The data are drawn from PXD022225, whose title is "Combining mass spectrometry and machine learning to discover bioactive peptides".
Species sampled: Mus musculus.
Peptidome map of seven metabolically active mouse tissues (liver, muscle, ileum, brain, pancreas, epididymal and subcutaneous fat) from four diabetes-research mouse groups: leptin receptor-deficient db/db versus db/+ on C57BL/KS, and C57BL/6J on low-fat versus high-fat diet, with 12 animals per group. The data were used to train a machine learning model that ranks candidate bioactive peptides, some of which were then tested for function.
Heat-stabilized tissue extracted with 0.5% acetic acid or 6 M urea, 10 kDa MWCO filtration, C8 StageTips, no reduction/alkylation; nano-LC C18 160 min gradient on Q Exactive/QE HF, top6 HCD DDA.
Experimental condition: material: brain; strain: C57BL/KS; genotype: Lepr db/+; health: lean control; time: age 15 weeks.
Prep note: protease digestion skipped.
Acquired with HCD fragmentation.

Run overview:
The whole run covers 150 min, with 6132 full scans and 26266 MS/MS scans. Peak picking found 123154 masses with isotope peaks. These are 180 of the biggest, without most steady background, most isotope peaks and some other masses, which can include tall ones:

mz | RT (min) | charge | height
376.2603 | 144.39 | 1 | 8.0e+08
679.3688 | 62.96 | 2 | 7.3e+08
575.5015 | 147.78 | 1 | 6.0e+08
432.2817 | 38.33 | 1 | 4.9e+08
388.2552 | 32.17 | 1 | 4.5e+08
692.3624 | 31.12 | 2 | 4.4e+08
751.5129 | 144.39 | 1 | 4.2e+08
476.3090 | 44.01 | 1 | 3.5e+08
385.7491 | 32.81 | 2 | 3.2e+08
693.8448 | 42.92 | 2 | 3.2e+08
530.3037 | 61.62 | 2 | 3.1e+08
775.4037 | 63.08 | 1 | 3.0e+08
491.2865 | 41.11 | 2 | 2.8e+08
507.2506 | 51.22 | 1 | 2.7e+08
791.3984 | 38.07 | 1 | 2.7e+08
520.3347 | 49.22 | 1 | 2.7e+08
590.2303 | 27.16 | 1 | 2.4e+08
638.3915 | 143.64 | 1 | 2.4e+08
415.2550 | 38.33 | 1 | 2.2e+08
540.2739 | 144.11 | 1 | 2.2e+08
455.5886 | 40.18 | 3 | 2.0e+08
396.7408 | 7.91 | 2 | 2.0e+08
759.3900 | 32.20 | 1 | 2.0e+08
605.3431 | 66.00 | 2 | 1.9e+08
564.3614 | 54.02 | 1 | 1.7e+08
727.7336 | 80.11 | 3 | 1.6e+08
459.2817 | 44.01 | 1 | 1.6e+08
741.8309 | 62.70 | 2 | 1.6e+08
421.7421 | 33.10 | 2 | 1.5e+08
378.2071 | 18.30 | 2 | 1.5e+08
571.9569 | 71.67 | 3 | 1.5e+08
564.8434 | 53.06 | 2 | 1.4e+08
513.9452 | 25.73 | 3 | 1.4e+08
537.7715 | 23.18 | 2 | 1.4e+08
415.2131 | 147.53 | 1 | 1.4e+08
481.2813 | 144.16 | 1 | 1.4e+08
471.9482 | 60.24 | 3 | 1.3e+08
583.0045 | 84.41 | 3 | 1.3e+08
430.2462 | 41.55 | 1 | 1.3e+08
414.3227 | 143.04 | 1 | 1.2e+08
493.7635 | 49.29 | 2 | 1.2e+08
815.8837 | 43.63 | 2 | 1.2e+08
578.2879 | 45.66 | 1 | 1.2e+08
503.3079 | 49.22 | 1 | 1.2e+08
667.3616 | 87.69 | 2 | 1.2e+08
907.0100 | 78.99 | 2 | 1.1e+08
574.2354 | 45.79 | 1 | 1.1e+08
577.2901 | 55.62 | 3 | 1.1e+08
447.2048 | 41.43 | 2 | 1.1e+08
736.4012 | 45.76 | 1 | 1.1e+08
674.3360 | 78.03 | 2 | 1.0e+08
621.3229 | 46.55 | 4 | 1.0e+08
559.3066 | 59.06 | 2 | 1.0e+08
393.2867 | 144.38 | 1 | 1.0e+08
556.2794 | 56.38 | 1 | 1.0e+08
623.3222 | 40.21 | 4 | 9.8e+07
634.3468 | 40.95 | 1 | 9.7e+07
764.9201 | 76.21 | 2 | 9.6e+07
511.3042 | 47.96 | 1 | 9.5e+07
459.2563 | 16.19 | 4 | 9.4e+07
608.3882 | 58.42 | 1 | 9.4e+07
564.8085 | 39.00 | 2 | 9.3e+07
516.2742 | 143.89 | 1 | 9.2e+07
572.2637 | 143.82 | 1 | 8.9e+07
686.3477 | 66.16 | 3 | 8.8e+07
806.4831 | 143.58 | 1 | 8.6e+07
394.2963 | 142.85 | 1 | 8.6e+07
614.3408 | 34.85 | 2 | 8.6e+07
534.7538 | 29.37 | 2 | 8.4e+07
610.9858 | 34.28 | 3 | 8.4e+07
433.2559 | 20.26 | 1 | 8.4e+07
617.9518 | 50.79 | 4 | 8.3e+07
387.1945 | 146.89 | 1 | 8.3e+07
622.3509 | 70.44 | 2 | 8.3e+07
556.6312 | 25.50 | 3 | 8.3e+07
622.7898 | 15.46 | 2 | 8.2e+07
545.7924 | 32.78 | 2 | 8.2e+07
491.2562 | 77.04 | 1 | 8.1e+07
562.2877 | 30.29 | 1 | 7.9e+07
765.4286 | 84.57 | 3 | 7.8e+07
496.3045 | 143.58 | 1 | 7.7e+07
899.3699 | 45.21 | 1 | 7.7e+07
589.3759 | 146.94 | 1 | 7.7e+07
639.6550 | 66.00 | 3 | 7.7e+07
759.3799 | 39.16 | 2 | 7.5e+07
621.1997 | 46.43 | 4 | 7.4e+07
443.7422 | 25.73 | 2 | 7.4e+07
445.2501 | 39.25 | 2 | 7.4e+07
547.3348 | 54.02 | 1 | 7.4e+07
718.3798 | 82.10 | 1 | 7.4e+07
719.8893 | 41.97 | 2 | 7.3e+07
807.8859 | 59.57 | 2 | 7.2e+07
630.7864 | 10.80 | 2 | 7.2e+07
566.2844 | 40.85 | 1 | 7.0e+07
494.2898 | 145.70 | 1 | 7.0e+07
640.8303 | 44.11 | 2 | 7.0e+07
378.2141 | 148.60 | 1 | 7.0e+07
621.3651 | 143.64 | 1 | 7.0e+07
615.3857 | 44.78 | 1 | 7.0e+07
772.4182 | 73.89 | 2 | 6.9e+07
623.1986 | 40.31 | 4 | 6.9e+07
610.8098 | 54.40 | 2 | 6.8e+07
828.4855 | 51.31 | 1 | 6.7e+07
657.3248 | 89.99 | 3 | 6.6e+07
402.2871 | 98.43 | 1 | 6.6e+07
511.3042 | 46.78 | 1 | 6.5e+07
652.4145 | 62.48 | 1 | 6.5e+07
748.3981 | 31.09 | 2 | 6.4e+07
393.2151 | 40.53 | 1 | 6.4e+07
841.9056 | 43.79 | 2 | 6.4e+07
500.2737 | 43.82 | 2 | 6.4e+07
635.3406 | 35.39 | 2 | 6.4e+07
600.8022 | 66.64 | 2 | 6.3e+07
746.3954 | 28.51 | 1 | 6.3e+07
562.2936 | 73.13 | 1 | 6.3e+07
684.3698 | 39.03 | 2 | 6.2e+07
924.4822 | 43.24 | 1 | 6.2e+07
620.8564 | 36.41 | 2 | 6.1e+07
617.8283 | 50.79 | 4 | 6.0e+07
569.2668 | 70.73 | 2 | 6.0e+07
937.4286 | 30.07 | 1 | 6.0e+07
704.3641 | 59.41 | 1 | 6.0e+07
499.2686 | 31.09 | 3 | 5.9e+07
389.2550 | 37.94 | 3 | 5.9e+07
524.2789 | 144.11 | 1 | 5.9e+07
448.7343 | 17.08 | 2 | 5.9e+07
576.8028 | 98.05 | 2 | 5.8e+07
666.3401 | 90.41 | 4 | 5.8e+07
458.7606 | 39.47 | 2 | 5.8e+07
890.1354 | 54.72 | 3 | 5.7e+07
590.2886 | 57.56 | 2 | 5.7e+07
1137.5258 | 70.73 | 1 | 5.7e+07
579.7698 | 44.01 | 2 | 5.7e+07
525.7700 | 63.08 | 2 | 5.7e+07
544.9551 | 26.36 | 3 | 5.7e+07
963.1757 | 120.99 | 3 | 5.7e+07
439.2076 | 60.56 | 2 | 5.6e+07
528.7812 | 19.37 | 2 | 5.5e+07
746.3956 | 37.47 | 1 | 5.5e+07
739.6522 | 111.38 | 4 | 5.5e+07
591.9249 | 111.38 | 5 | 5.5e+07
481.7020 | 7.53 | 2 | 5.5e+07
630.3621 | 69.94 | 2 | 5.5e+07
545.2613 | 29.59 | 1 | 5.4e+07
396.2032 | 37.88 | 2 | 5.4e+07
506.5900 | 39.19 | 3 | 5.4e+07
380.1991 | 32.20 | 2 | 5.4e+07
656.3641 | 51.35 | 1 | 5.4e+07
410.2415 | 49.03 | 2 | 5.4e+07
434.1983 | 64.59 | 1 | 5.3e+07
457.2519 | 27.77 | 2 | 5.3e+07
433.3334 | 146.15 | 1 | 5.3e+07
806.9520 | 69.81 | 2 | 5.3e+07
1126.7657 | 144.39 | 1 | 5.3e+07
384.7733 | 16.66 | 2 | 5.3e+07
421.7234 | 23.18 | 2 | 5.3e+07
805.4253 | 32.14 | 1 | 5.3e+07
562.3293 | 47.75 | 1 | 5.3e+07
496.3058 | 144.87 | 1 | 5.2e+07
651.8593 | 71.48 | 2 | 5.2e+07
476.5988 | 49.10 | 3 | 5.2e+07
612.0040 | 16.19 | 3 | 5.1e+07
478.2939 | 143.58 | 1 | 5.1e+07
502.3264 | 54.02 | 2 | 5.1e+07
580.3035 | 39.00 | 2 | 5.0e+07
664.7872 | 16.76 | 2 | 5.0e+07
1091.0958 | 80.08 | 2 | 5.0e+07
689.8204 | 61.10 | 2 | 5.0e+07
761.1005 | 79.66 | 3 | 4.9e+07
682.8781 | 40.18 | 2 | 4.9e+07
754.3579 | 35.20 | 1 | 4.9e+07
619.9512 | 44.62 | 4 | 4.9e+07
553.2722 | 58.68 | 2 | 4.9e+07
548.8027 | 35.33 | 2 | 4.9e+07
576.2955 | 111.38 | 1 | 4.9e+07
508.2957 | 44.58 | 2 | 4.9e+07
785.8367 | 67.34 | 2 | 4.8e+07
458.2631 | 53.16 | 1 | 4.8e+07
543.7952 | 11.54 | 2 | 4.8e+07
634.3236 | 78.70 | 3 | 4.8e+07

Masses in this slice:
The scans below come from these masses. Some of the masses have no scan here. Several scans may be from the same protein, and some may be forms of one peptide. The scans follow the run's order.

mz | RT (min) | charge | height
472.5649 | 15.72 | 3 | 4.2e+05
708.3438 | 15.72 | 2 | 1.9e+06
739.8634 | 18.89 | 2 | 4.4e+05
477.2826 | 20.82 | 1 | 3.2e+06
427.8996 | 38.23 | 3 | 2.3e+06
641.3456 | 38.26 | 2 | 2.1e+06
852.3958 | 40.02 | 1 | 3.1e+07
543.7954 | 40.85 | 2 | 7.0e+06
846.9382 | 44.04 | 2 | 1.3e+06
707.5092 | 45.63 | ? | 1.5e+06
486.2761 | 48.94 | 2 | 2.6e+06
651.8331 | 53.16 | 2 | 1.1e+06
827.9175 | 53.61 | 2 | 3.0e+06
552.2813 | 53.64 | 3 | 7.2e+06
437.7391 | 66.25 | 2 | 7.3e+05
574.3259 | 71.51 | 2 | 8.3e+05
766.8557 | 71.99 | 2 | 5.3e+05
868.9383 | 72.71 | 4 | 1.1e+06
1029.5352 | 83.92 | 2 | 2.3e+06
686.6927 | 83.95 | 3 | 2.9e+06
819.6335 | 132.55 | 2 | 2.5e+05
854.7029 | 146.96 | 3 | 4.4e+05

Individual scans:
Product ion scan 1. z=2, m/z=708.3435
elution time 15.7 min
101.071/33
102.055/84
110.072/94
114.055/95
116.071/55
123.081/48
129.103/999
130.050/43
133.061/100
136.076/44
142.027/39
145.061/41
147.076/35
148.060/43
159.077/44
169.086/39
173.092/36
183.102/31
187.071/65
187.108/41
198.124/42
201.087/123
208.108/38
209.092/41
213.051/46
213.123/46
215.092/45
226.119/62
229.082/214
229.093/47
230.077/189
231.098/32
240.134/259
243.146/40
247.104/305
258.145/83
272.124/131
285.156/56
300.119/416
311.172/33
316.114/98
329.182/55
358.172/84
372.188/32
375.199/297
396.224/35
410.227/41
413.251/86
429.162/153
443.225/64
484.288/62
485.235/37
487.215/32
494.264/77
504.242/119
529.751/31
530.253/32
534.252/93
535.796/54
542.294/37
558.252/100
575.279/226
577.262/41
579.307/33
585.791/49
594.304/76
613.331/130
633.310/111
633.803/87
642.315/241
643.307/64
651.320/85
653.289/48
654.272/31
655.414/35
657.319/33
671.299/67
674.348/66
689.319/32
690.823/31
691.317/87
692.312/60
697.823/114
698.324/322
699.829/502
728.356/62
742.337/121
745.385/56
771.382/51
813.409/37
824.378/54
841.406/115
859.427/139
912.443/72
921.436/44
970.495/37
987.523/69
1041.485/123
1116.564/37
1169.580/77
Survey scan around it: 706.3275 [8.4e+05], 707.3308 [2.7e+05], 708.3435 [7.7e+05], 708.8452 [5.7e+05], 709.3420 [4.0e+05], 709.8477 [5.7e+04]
What it could be:
  [Acetyl]-ADAEKNAVAEKNN (confident, 99%)
Source protein: Outer kinetochore KNL1 complex subunit ZWINT (Zwint, Q9CQU5)
Identified fragments: y1+ 133.061, y2+ 247.104, y3+ 375.199, y4+ 504.242, y5+ 575.279, y6+ 674.348, y7+ 745.385, y8+ 859.427, y9+ 987.523, y9++ 494.264, y10+ 1116.564, y11++ 594.304, b1+ 114.055, b2+ 229.082, b3+ 300.119, b4+ 429.162, b6+ 671.299, b7+ 742.337, b8+ 841.406, b9+ 912.443, b10+ 1041.485, b11+ 1169.580, b12++ 642.315, y2-H2O+ 229.093, y2-NH3+ 230.077, y3-NH3+ 358.172, y4-NH3+ 487.215, y5-NH3+ 558.252, y6-NH3+ 657.319, y7-NH3+ 728.356, y9-NH3+ 970.495, y11-NH3++ 585.791, y12-NH3++ 643.307, b6-H2O+ 653.289, b6-NH3+ 654.272, b8-NH3+ 824.378, b12-H2O++ 633.310, b12-NH3++ 633.803, a2+ 201.087, a3+ 272.124, a8+ 813.409, parent-NH3++ 699.829, DA-CO internal 159.077, DA internal 187.071, EK-H2O internal 240.134, KN internal 243.146, EK internal 258.145, NAV internal 285.156, AEK-H2O internal 311.172, DAE internal 316.114, AEK internal 329.182, EKN internal 372.188, KNAV internal 413.251, AEKN internal 443.225, E immonium 102.055

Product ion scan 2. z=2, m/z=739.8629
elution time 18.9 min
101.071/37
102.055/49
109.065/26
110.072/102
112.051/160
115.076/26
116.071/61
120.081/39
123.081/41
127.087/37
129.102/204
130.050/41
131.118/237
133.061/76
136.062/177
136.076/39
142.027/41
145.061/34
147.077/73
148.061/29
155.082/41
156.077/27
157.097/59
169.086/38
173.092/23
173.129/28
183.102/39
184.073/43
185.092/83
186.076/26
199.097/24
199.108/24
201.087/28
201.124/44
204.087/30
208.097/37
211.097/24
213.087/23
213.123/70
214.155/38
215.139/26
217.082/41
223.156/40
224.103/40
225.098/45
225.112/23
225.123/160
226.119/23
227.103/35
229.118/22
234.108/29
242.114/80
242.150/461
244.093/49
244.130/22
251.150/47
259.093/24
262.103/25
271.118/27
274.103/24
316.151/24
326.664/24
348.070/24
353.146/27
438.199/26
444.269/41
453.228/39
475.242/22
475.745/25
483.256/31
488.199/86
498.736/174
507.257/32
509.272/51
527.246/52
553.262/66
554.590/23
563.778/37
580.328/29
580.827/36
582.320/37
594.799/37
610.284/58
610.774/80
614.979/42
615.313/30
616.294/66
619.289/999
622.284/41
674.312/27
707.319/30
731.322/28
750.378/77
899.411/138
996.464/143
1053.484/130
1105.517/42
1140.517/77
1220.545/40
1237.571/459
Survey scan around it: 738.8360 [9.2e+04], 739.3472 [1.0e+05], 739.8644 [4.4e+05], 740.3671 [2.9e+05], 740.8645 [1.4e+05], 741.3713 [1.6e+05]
What it could be:
  LQPSGPPADKPEEN (confident, 99%)
Source protein: Splicing factor 3B subunit 5 (Sf3b5, Q923D4)
Identified fragments: y1+ 133.061, y2+ 262.103, y4+ 488.199, y5+ 616.294, y6+ 731.322, y8+ 899.411, y9+ 996.464, y9++ 498.736, y10+ 1053.484, y10++ 527.246, y11+ 1140.517, y12+ 1237.571, y12++ 619.289, b2+ 242.150, b5+ 483.256, y2-H2O+ 244.093, y12-NH3+ 1220.545, y12-H2O++ 610.284, y12-NH3++ 610.774, y13-H2O++ 674.312, b2-NH3+ 225.123, a2+ 214.155, GP-CO internal 127.087, SG internal 145.061, GP internal 155.082, PS-CO internal 157.097, PS internal 185.092, PE-CO internal 199.108, PSG-H2O internal 224.103, QP internal 226.119, PE internal 227.103, PSG internal 242.114, DK internal 244.130, EE internal 259.093, PSGPPA internal 507.257, PPADK internal 509.272, Q immonium 101.071, E immonium 102.055

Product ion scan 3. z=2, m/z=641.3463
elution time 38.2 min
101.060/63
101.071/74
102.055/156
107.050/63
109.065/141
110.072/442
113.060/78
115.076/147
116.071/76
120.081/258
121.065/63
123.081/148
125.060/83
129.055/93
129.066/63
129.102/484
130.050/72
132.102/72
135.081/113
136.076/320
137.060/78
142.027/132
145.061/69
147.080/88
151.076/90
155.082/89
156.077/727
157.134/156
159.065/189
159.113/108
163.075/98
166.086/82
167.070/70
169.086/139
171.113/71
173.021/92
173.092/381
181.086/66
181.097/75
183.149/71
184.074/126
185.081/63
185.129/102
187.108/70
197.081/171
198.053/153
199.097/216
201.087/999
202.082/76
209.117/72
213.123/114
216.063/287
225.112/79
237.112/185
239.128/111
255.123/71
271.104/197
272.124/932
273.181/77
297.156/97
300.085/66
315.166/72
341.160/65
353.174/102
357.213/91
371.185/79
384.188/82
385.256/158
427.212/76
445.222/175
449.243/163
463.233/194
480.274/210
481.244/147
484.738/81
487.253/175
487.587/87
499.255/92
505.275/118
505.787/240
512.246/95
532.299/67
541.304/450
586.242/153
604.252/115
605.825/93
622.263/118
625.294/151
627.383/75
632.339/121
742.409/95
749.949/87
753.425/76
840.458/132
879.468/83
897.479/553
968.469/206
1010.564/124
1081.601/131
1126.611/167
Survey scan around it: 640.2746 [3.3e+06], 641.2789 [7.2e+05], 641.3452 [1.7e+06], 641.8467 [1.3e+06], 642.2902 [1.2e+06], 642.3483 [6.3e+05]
What it could be:
  AEALGSLKQLDH (confident, 99%)
Source protein: Protein ZNRD2 (Znrd2, P56873)
Identified fragments: y1+ 156.077, y2+ 271.104, y3+ 384.188, y4+ 512.246, y6+ 753.425, y7+ 840.458, y8+ 897.479, y8++ 449.243, y9+ 1010.564, y9++ 505.787, y10+ 1081.601, y10++ 541.304, y11++ 605.825, b2+ 201.087, b3+ 272.124, b11+ 1126.611, y8-H2O+ 879.468, y10-H2O++ 532.299, a2+ 173.092, parent-H2O++ 632.339, Q immonium 101.071, E immonium 102.055, H immonium 110.072

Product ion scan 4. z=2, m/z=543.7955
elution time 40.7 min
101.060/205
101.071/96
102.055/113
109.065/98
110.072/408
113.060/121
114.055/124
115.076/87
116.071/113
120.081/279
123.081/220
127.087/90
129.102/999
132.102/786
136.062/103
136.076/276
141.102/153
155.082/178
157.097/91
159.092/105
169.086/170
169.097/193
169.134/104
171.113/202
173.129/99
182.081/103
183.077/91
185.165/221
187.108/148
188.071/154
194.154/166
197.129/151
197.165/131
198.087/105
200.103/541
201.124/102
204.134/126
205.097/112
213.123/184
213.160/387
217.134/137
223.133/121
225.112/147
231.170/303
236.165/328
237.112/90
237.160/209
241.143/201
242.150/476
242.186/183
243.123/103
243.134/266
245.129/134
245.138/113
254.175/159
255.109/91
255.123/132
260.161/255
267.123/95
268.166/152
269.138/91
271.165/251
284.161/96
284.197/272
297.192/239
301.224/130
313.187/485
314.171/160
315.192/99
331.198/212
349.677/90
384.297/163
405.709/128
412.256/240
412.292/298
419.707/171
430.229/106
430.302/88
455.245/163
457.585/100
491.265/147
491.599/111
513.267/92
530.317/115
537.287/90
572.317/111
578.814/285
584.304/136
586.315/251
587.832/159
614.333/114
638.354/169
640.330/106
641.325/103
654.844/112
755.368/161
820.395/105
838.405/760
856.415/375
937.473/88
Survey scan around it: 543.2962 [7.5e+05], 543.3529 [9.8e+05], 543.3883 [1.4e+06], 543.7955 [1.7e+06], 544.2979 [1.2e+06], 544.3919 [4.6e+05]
What it could be:
  APVSTGAGGGTVL (confident, 99%)
Source protein: Gastrin-releasing peptide (Grp, Q8R1I2)
Identified fragments: y1+ 132.102, y2+ 231.170, b2+ 169.097, b3+ 268.166, b6+ 513.267, b7+ 584.304, b8+ 641.325, b10+ 755.368, b11+ 856.415, y2-H2O+ 213.160, b11-H2O+ 838.405, b12-H2O+ 937.473, a2+ 141.102

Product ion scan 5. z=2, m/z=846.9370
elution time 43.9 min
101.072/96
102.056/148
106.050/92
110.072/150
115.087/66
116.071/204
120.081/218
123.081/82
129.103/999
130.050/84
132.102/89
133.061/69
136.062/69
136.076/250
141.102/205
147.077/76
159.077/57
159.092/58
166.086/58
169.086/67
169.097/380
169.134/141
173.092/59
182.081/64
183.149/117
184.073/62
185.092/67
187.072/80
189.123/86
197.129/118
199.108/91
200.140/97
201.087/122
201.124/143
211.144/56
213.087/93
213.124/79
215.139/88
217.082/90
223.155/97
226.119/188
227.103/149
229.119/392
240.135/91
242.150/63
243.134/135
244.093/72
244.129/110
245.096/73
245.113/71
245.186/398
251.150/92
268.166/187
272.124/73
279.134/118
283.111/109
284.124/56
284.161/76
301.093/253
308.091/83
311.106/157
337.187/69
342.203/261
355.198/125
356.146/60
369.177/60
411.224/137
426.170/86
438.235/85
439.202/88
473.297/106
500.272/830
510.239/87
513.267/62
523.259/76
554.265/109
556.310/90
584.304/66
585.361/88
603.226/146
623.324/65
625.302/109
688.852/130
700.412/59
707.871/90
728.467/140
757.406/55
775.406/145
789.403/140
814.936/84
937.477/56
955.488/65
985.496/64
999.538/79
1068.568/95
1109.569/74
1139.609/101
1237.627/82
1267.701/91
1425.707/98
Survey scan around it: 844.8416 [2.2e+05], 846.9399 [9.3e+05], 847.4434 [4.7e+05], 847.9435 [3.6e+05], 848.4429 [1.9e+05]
Compared with scan 4, this peptide measures about 606.28 Da heavier. The peaks in common include scan 4's b2+, b3+, b6+ and b7+.
What it could be:
  APVSTGAGGGTVLAKM[Oxidation]YP (confident, 98%)
Source protein: Gastrin-releasing peptide (Grp, Q8R1I2)
Identified fragments: y1+ 116.071, y2+ 279.134, y3+ 426.170, y4+ 554.265, y5+ 625.302, y11+ 1109.569, y13+ 1237.627, y15+ 1425.707, b2+ 169.097, b3+ 268.166, b4+ 355.198, b6+ 513.267, b7+ 584.304, b12+ 955.488, b13+ 1068.568, b14+ 1139.609, b15+ 1267.701, b16++ 707.871, b17++ 789.403, b4-H2O+ 337.187, b5-H2O+ 438.235, b12-H2O+ 937.477, a2+ 141.102, a7+ 556.310, parent-CH4SO++ 814.936, PVS internal 284.161, KM[Oxidation]Y internal 439.202, AKM[Oxidation]Y internal 510.239, Y immonium 136.076

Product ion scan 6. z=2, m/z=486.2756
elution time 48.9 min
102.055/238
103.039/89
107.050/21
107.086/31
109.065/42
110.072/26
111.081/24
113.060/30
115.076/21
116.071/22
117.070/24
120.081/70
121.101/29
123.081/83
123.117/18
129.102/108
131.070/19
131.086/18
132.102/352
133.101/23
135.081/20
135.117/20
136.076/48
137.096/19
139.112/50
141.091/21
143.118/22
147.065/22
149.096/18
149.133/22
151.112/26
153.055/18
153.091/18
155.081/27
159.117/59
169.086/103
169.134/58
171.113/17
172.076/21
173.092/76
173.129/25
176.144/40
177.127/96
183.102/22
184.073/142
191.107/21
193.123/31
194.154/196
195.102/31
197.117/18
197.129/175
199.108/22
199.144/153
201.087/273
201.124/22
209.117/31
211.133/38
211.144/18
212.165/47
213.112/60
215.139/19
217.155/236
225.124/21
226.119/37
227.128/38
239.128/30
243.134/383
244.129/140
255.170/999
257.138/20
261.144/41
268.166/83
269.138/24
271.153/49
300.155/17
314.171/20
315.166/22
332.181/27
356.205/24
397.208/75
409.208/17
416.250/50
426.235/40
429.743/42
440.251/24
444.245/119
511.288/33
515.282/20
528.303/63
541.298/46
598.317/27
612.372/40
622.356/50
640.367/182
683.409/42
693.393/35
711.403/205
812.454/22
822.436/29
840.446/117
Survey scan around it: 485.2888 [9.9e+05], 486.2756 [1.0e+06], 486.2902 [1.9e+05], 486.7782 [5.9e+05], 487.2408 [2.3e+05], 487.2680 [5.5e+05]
What it could be:
  KDSIPVAEL (confident, 99%)
Source protein: Proteasome maturation protein (Pomp, Q9CQT5)
Identified fragments: y1+ 132.102, y2+ 261.144, y3+ 332.181, y5+ 528.303, b2+ 244.129, b4+ 444.245, b5+ 541.298, b5++ 271.153, b6+ 640.367, b7+ 711.403, b7++ 356.205, b8+ 840.446, y2-H2O+ 243.134, y3-H2O+ 314.171, b2-H2O+ 226.119, b4-H2O+ 426.235, b6-H2O+ 622.356, b7-H2O+ 693.393, b8-H2O+ 822.436, a4+ 416.250, a6+ 612.372, a7+ 683.409, a8+ 812.454, PVA internal 268.166, VAE internal 300.155, PVAE internal 397.208, E immonium 102.055

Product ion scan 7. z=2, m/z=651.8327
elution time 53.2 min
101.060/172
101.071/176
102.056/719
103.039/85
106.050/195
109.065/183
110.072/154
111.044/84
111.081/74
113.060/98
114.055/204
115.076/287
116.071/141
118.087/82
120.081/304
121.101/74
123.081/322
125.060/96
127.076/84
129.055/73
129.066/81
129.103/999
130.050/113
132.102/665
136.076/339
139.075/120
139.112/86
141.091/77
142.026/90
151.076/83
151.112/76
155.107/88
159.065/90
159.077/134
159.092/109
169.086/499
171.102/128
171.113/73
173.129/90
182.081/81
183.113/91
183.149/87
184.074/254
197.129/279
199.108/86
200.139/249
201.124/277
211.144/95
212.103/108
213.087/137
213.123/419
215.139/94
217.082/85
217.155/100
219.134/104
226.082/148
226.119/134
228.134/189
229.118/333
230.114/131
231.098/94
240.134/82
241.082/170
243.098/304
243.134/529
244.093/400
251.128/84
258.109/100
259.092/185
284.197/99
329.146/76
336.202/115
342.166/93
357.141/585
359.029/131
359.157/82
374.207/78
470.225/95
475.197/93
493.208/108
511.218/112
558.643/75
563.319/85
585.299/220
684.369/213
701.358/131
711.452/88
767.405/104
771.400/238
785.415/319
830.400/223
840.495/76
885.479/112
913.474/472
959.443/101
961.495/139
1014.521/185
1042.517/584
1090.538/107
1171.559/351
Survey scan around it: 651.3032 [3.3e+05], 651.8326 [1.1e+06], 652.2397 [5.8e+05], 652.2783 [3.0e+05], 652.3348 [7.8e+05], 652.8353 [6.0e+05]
What it could be:
  [Acetyl]-AVESRVTQEEI (confident, 99%)
Source protein: Histone deacetylase complex subunit SAP18 (Sap18, O55128)
Identified fragments: y1+ 132.102, y8+ 961.495, y9+ 1090.538, b1+ 114.055, b2+ 213.123, b3+ 342.166, b5+ 585.299, b6+ 684.369, b7+ 785.415, b8+ 913.474, b9+ 1042.517, b10+ 1171.559, y2-H2O+ 243.134, b7-H2O+ 767.405, a8+ 885.479, a9+ 1014.521, TQE internal 359.157, Q immonium 101.071, E immonium 102.056

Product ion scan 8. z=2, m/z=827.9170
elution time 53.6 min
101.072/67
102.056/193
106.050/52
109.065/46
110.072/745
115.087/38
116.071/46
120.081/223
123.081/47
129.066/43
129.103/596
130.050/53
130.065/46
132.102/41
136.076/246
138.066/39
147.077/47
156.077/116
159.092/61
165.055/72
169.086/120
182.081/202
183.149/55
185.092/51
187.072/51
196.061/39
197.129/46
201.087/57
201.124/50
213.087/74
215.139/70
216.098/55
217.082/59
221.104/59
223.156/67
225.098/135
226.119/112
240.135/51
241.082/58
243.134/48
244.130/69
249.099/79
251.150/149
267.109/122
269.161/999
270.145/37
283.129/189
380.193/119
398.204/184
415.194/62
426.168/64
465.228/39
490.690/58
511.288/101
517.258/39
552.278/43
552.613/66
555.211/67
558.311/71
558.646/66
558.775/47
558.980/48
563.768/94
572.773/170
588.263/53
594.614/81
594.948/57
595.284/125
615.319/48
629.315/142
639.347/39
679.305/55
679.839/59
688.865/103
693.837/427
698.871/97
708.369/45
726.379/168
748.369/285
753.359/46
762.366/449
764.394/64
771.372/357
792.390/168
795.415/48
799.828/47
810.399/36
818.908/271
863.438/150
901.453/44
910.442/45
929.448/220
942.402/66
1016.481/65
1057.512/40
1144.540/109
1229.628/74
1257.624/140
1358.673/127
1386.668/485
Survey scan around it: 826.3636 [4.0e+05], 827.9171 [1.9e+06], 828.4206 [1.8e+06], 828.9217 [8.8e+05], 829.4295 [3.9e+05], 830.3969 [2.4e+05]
What it could be:
  [Acetyl]-TDRYTIHSQLEHL (confident, 99%)
Source protein: Splicing factor 3B subunit 5 (Sf3b5, Q923D4)
Identified fragments: y1+ 132.102, y2+ 269.161, y3+ 398.204, y4+ 511.288, y5+ 639.347, y6+ 726.379, y7+ 863.438, y11++ 698.871, b3+ 415.194, b5+ 679.305, b6+ 792.390, b7+ 929.448, b7++ 465.228, b8+ 1016.481, b9+ 1144.540, b9++ 572.773, b10+ 1257.624, b10++ 629.315, b11+ 1386.668, b11++ 693.837, b12++ 762.366, y2-H2O+ 251.150, y3-H2O+ 380.193, y6-H2O+ 708.369, b2-H2O+ 241.082, b9-H2O++ 563.768, b12-H2O++ 753.359, a1+ 116.071, a6+ 764.394, a7+ 901.453, a10+ 1229.628, a11+ 1358.673, parent-H2O++ 818.908, TI-H2O internal 197.129, TI internal 215.139, SQ internal 216.098, HS internal 225.098, LE internal 243.134, EH-H2O internal 249.099, EH internal 267.109, Q immonium 101.072, E immonium 102.056, H immonium 110.072, Y immonium 136.076

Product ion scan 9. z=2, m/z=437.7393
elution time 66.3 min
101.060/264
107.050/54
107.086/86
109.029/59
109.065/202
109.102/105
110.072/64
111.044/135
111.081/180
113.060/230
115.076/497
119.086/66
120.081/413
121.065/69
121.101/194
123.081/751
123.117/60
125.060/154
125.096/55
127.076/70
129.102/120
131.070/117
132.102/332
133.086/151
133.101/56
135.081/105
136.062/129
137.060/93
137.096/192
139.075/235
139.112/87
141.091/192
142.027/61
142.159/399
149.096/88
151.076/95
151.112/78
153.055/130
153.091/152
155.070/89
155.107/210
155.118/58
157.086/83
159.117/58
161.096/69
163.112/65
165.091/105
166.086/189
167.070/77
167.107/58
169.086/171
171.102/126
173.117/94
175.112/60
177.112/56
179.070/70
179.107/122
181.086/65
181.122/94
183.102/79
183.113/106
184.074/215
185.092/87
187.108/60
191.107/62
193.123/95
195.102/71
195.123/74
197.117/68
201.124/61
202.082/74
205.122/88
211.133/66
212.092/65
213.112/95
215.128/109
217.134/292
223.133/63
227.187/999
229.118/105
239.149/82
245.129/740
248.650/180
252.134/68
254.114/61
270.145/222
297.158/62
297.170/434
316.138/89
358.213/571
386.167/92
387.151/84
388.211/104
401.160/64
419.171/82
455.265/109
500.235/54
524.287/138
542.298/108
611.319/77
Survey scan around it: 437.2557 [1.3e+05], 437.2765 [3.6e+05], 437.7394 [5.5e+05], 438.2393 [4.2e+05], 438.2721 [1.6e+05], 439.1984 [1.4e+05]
What it could be:
  PFLPSSNL (likely, 80%)
  none of these (unlikely, 20%)
Source protein: Proteasome maturation protein (Pomp, Q9CQT5), if the peptide is right
Identified fragments: y1+ 132.102, b2+ 245.129, b3+ 358.213, b4+ 455.265, b5+ 542.298, y2-NH3+ 229.118, y5-NH3+ 500.235, b5-H2O+ 524.287, b6-H2O+ 611.319, a2+ 217.134, F immonium 120.081

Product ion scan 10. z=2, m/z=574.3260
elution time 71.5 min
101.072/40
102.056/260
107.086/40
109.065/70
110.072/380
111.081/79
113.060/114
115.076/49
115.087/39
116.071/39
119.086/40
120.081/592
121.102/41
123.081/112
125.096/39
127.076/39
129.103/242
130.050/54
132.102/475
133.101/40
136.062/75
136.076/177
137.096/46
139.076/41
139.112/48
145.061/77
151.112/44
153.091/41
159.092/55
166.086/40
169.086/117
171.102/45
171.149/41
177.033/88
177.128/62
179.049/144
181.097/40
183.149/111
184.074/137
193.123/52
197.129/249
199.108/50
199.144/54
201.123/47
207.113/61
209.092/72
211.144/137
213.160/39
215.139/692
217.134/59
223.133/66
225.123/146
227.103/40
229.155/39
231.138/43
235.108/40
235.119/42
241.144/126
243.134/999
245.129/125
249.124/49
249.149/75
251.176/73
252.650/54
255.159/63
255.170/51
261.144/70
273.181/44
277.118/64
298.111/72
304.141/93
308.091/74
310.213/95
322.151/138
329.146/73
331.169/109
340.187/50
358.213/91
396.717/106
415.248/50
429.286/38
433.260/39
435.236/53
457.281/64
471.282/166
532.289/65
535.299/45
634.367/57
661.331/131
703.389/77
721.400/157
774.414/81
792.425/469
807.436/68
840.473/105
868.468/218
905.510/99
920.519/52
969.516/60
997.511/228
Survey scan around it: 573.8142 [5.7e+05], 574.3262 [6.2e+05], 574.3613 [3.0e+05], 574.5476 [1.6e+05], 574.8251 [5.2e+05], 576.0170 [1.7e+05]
What it could be:
  ELLPSHPLEL (confident, 99%)
Source protein: Proteasome maturation protein (Pomp, Q9CQT5)
Identified fragments: y1+ 132.102, y2+ 261.144, y4+ 471.282, y7+ 792.425, y7++ 396.717, y8+ 905.510, b2+ 243.134, b7+ 774.414, b2-H2O+ 225.123, a1+ 102.056, a2+ 215.139, PSH-H2O internal 304.141, PSH internal 322.151, PLE internal 340.187, LPSH internal 435.236, PSHPL internal 532.289, PSHPLE internal 661.331, H immonium 110.072

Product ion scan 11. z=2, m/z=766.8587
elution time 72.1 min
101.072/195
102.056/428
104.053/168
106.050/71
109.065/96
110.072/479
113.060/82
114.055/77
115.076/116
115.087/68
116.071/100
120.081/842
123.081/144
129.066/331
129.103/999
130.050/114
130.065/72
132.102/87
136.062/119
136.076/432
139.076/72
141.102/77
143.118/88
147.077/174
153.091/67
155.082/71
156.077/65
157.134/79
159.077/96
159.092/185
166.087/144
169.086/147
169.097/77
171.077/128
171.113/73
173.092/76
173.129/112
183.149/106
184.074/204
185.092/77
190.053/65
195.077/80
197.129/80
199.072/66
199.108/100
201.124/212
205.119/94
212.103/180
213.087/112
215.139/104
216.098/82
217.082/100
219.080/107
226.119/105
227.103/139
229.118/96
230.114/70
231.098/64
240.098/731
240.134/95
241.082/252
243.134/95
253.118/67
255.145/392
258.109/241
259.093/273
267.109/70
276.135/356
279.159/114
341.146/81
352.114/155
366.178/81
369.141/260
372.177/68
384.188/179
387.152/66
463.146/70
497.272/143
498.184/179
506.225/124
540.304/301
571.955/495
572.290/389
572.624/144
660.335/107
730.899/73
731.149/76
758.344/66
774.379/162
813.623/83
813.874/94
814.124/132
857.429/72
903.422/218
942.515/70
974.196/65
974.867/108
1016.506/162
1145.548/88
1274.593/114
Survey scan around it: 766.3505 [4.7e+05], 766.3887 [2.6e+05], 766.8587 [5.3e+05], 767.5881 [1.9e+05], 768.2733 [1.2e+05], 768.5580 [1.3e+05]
What it could be: no confident match

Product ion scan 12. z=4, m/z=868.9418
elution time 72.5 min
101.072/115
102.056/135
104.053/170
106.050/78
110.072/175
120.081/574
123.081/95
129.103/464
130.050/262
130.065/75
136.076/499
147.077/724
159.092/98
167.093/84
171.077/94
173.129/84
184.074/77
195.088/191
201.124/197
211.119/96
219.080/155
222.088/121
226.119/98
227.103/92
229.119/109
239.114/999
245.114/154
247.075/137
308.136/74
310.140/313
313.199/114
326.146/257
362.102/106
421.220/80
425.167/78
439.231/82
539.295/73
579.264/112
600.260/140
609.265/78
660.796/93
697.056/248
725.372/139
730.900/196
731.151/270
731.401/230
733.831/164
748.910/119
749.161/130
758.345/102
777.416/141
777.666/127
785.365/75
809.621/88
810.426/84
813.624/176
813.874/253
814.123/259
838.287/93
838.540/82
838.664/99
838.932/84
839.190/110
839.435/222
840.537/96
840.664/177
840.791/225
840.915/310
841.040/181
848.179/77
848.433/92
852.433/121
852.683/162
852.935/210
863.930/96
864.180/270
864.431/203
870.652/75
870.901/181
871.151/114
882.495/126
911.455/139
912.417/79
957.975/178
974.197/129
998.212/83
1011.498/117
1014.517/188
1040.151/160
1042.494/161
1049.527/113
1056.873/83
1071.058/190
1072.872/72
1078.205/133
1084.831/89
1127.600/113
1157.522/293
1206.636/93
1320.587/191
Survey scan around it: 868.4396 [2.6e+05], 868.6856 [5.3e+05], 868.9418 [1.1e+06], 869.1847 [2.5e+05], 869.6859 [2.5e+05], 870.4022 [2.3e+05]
What it could be: no reliable match

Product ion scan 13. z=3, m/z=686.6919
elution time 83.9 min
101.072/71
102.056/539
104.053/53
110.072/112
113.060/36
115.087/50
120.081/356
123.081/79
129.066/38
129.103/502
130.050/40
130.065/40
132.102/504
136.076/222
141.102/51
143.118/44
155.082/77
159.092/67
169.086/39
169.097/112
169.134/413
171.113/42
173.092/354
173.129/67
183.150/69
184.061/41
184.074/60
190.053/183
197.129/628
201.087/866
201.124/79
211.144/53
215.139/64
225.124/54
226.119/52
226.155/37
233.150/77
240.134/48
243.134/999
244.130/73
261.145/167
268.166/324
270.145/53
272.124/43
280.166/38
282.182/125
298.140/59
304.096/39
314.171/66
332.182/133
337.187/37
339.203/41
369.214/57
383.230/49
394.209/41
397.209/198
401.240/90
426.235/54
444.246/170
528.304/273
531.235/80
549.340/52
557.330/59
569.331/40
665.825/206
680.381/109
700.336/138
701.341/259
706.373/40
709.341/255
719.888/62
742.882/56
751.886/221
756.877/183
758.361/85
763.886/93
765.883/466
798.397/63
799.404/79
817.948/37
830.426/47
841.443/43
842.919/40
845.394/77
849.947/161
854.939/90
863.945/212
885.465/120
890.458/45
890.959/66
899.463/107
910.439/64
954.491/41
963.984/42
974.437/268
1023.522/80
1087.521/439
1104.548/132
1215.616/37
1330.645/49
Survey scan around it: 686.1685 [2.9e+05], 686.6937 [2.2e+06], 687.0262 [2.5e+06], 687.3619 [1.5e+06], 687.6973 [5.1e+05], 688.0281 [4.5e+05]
Compared with scan 6, this peptide measures about 1086.52 Da heavier. Shared peaks include that scan's y1+, y2+, y3+ and y5+. Shifted by that mass, divided by the ion's charge: scan 6's b2+ to 1330.645 (b12+ here), b7++ to 899.463 (b17++ here).
What it could be:
  [Acetyl]-M[Oxidation]NARGLGSELKDSIPVAEL (confident, 99%)
Source protein: Proteasome maturation protein (Pomp, Q9CQT5)
Identified fragments: y1+ 132.102, y2+ 261.145, y3+ 332.182, y5+ 528.304, b1+ 190.053, b2+ 304.096, b4+ 531.235, b6+ 701.341, b7+ 758.361, b8+ 845.394, b9+ 974.437, b10+ 1087.521, b11+ 1215.616, b12+ 1330.645, b12++ 665.825, b13++ 709.341, b14++ 765.883, b16++ 863.945, b17++ 899.463, b18++ 963.984, y2-H2O+ 243.134, y3-H2O+ 314.171, b9-CH4SO+ 910.439, b10-CH4SO+ 1023.522, b13-H2O++ 700.336, b14-H2O++ 756.877, b16-H2O++ 854.939, b17-H2O++ 890.458, PVA internal 268.166, PVAE internal 397.209, LKDS internal 444.246, E immonium 102.056, M immonium 104.053, b17-H2O++ 13C 890.959

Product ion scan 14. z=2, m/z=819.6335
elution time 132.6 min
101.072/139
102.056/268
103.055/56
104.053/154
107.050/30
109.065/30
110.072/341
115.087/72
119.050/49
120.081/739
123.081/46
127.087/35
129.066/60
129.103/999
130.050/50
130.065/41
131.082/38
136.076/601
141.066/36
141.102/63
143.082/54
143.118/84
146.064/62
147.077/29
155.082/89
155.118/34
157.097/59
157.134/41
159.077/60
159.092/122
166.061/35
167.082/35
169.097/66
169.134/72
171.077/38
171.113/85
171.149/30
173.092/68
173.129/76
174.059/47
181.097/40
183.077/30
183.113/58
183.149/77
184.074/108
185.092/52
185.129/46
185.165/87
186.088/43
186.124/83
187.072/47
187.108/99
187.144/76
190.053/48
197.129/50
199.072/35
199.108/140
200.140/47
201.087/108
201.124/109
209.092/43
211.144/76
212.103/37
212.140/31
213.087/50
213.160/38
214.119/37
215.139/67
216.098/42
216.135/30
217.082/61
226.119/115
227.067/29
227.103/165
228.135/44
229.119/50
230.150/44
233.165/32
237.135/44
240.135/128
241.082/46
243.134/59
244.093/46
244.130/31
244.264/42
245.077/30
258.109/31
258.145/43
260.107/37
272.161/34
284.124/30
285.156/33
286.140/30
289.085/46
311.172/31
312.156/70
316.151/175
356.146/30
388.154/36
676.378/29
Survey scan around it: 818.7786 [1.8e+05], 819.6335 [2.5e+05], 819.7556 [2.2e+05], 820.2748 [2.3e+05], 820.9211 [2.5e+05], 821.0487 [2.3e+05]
What it could be: unidentified

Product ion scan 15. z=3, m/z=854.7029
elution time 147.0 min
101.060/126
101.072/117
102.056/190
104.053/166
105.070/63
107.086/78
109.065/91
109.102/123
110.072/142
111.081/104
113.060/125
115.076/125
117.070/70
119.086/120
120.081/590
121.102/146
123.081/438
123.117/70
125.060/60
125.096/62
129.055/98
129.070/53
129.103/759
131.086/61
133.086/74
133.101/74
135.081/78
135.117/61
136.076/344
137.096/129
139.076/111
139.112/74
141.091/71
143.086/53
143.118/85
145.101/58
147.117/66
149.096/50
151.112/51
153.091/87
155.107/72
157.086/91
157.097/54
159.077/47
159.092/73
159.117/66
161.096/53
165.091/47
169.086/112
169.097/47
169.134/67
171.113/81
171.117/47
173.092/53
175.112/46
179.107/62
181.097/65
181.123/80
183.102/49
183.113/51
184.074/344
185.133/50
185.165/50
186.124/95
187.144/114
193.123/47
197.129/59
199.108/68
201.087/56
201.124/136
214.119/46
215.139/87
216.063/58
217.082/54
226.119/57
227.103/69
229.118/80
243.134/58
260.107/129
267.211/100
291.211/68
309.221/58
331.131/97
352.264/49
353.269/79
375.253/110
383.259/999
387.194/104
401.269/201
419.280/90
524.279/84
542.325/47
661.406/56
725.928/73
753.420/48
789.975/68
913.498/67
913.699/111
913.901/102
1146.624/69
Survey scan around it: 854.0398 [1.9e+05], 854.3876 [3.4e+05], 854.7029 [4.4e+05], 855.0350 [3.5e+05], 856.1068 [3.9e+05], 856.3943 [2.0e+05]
What it could be: no reliable match

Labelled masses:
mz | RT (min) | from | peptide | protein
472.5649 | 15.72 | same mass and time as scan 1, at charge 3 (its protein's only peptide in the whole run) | [Acetyl]-ADAEKNAVAEKNN | Zwint (rests on one peptide)
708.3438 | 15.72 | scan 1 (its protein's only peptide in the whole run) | [Acetyl]-ADAEKNAVAEKNN | Zwint (rests on one peptide)
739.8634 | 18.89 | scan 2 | LQPSGPPADKPEEN | Sf3b5
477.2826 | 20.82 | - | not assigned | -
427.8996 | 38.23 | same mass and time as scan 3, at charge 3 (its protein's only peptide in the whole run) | AEALGSLKQLDH | Znrd2 (rests on one peptide)
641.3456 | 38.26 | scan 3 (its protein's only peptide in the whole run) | AEALGSLKQLDH | Znrd2 (rests on one peptide)
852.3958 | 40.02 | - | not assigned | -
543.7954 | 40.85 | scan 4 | APVSTGAGGGTVL | Grp
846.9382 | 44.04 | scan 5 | APVSTGAGGGTVLAKM[Oxidation]YP | Grp
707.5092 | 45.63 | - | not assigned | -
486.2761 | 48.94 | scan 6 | KDSIPVAEL | Pomp
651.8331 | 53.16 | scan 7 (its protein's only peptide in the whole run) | [Acetyl]-AVESRVTQEEI | Sap18 (rests on one peptide)
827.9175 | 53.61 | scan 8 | [Acetyl]-TDRYTIHSQLEHL | Sf3b5
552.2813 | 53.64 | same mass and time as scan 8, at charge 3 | [Acetyl]-TDRYTIHSQLEHL | Sf3b5
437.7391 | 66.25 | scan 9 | PFLPSSNL (uncertain) | Pomp, if the peptide is right
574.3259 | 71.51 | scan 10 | ELLPSHPLEL | Pomp
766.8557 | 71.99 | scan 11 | not assigned | -
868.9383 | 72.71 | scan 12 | not assigned | -
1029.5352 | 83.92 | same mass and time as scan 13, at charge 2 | [Acetyl]-M[Oxidation]NARGLGSELKDSIPVAEL | Pomp
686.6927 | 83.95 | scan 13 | [Acetyl]-M[Oxidation]NARGLGSELKDSIPVAEL | Pomp
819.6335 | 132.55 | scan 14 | not assigned | -
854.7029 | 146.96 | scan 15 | not assigned | -

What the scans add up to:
- Scans 2 and 8: 2 peptides of Splicing factor 3B subunit 5 (Sf3b5, Q923D4). These scans cover residues 2-14 and 73-86 of its 86 residues.
- Scans 4 and 5: 2 peptides of Gastrin-releasing peptide (Grp, Q8R1I2). These scans cover residues 24-41 of its 146 residues.
- Scans 6, 10 and 13: 3 peptides of Proteasome maturation protein (Pomp, Q9CQT5). These scans cover residues 1-19 and 41-50 of its 141 residues. Scan 9 may belong here too.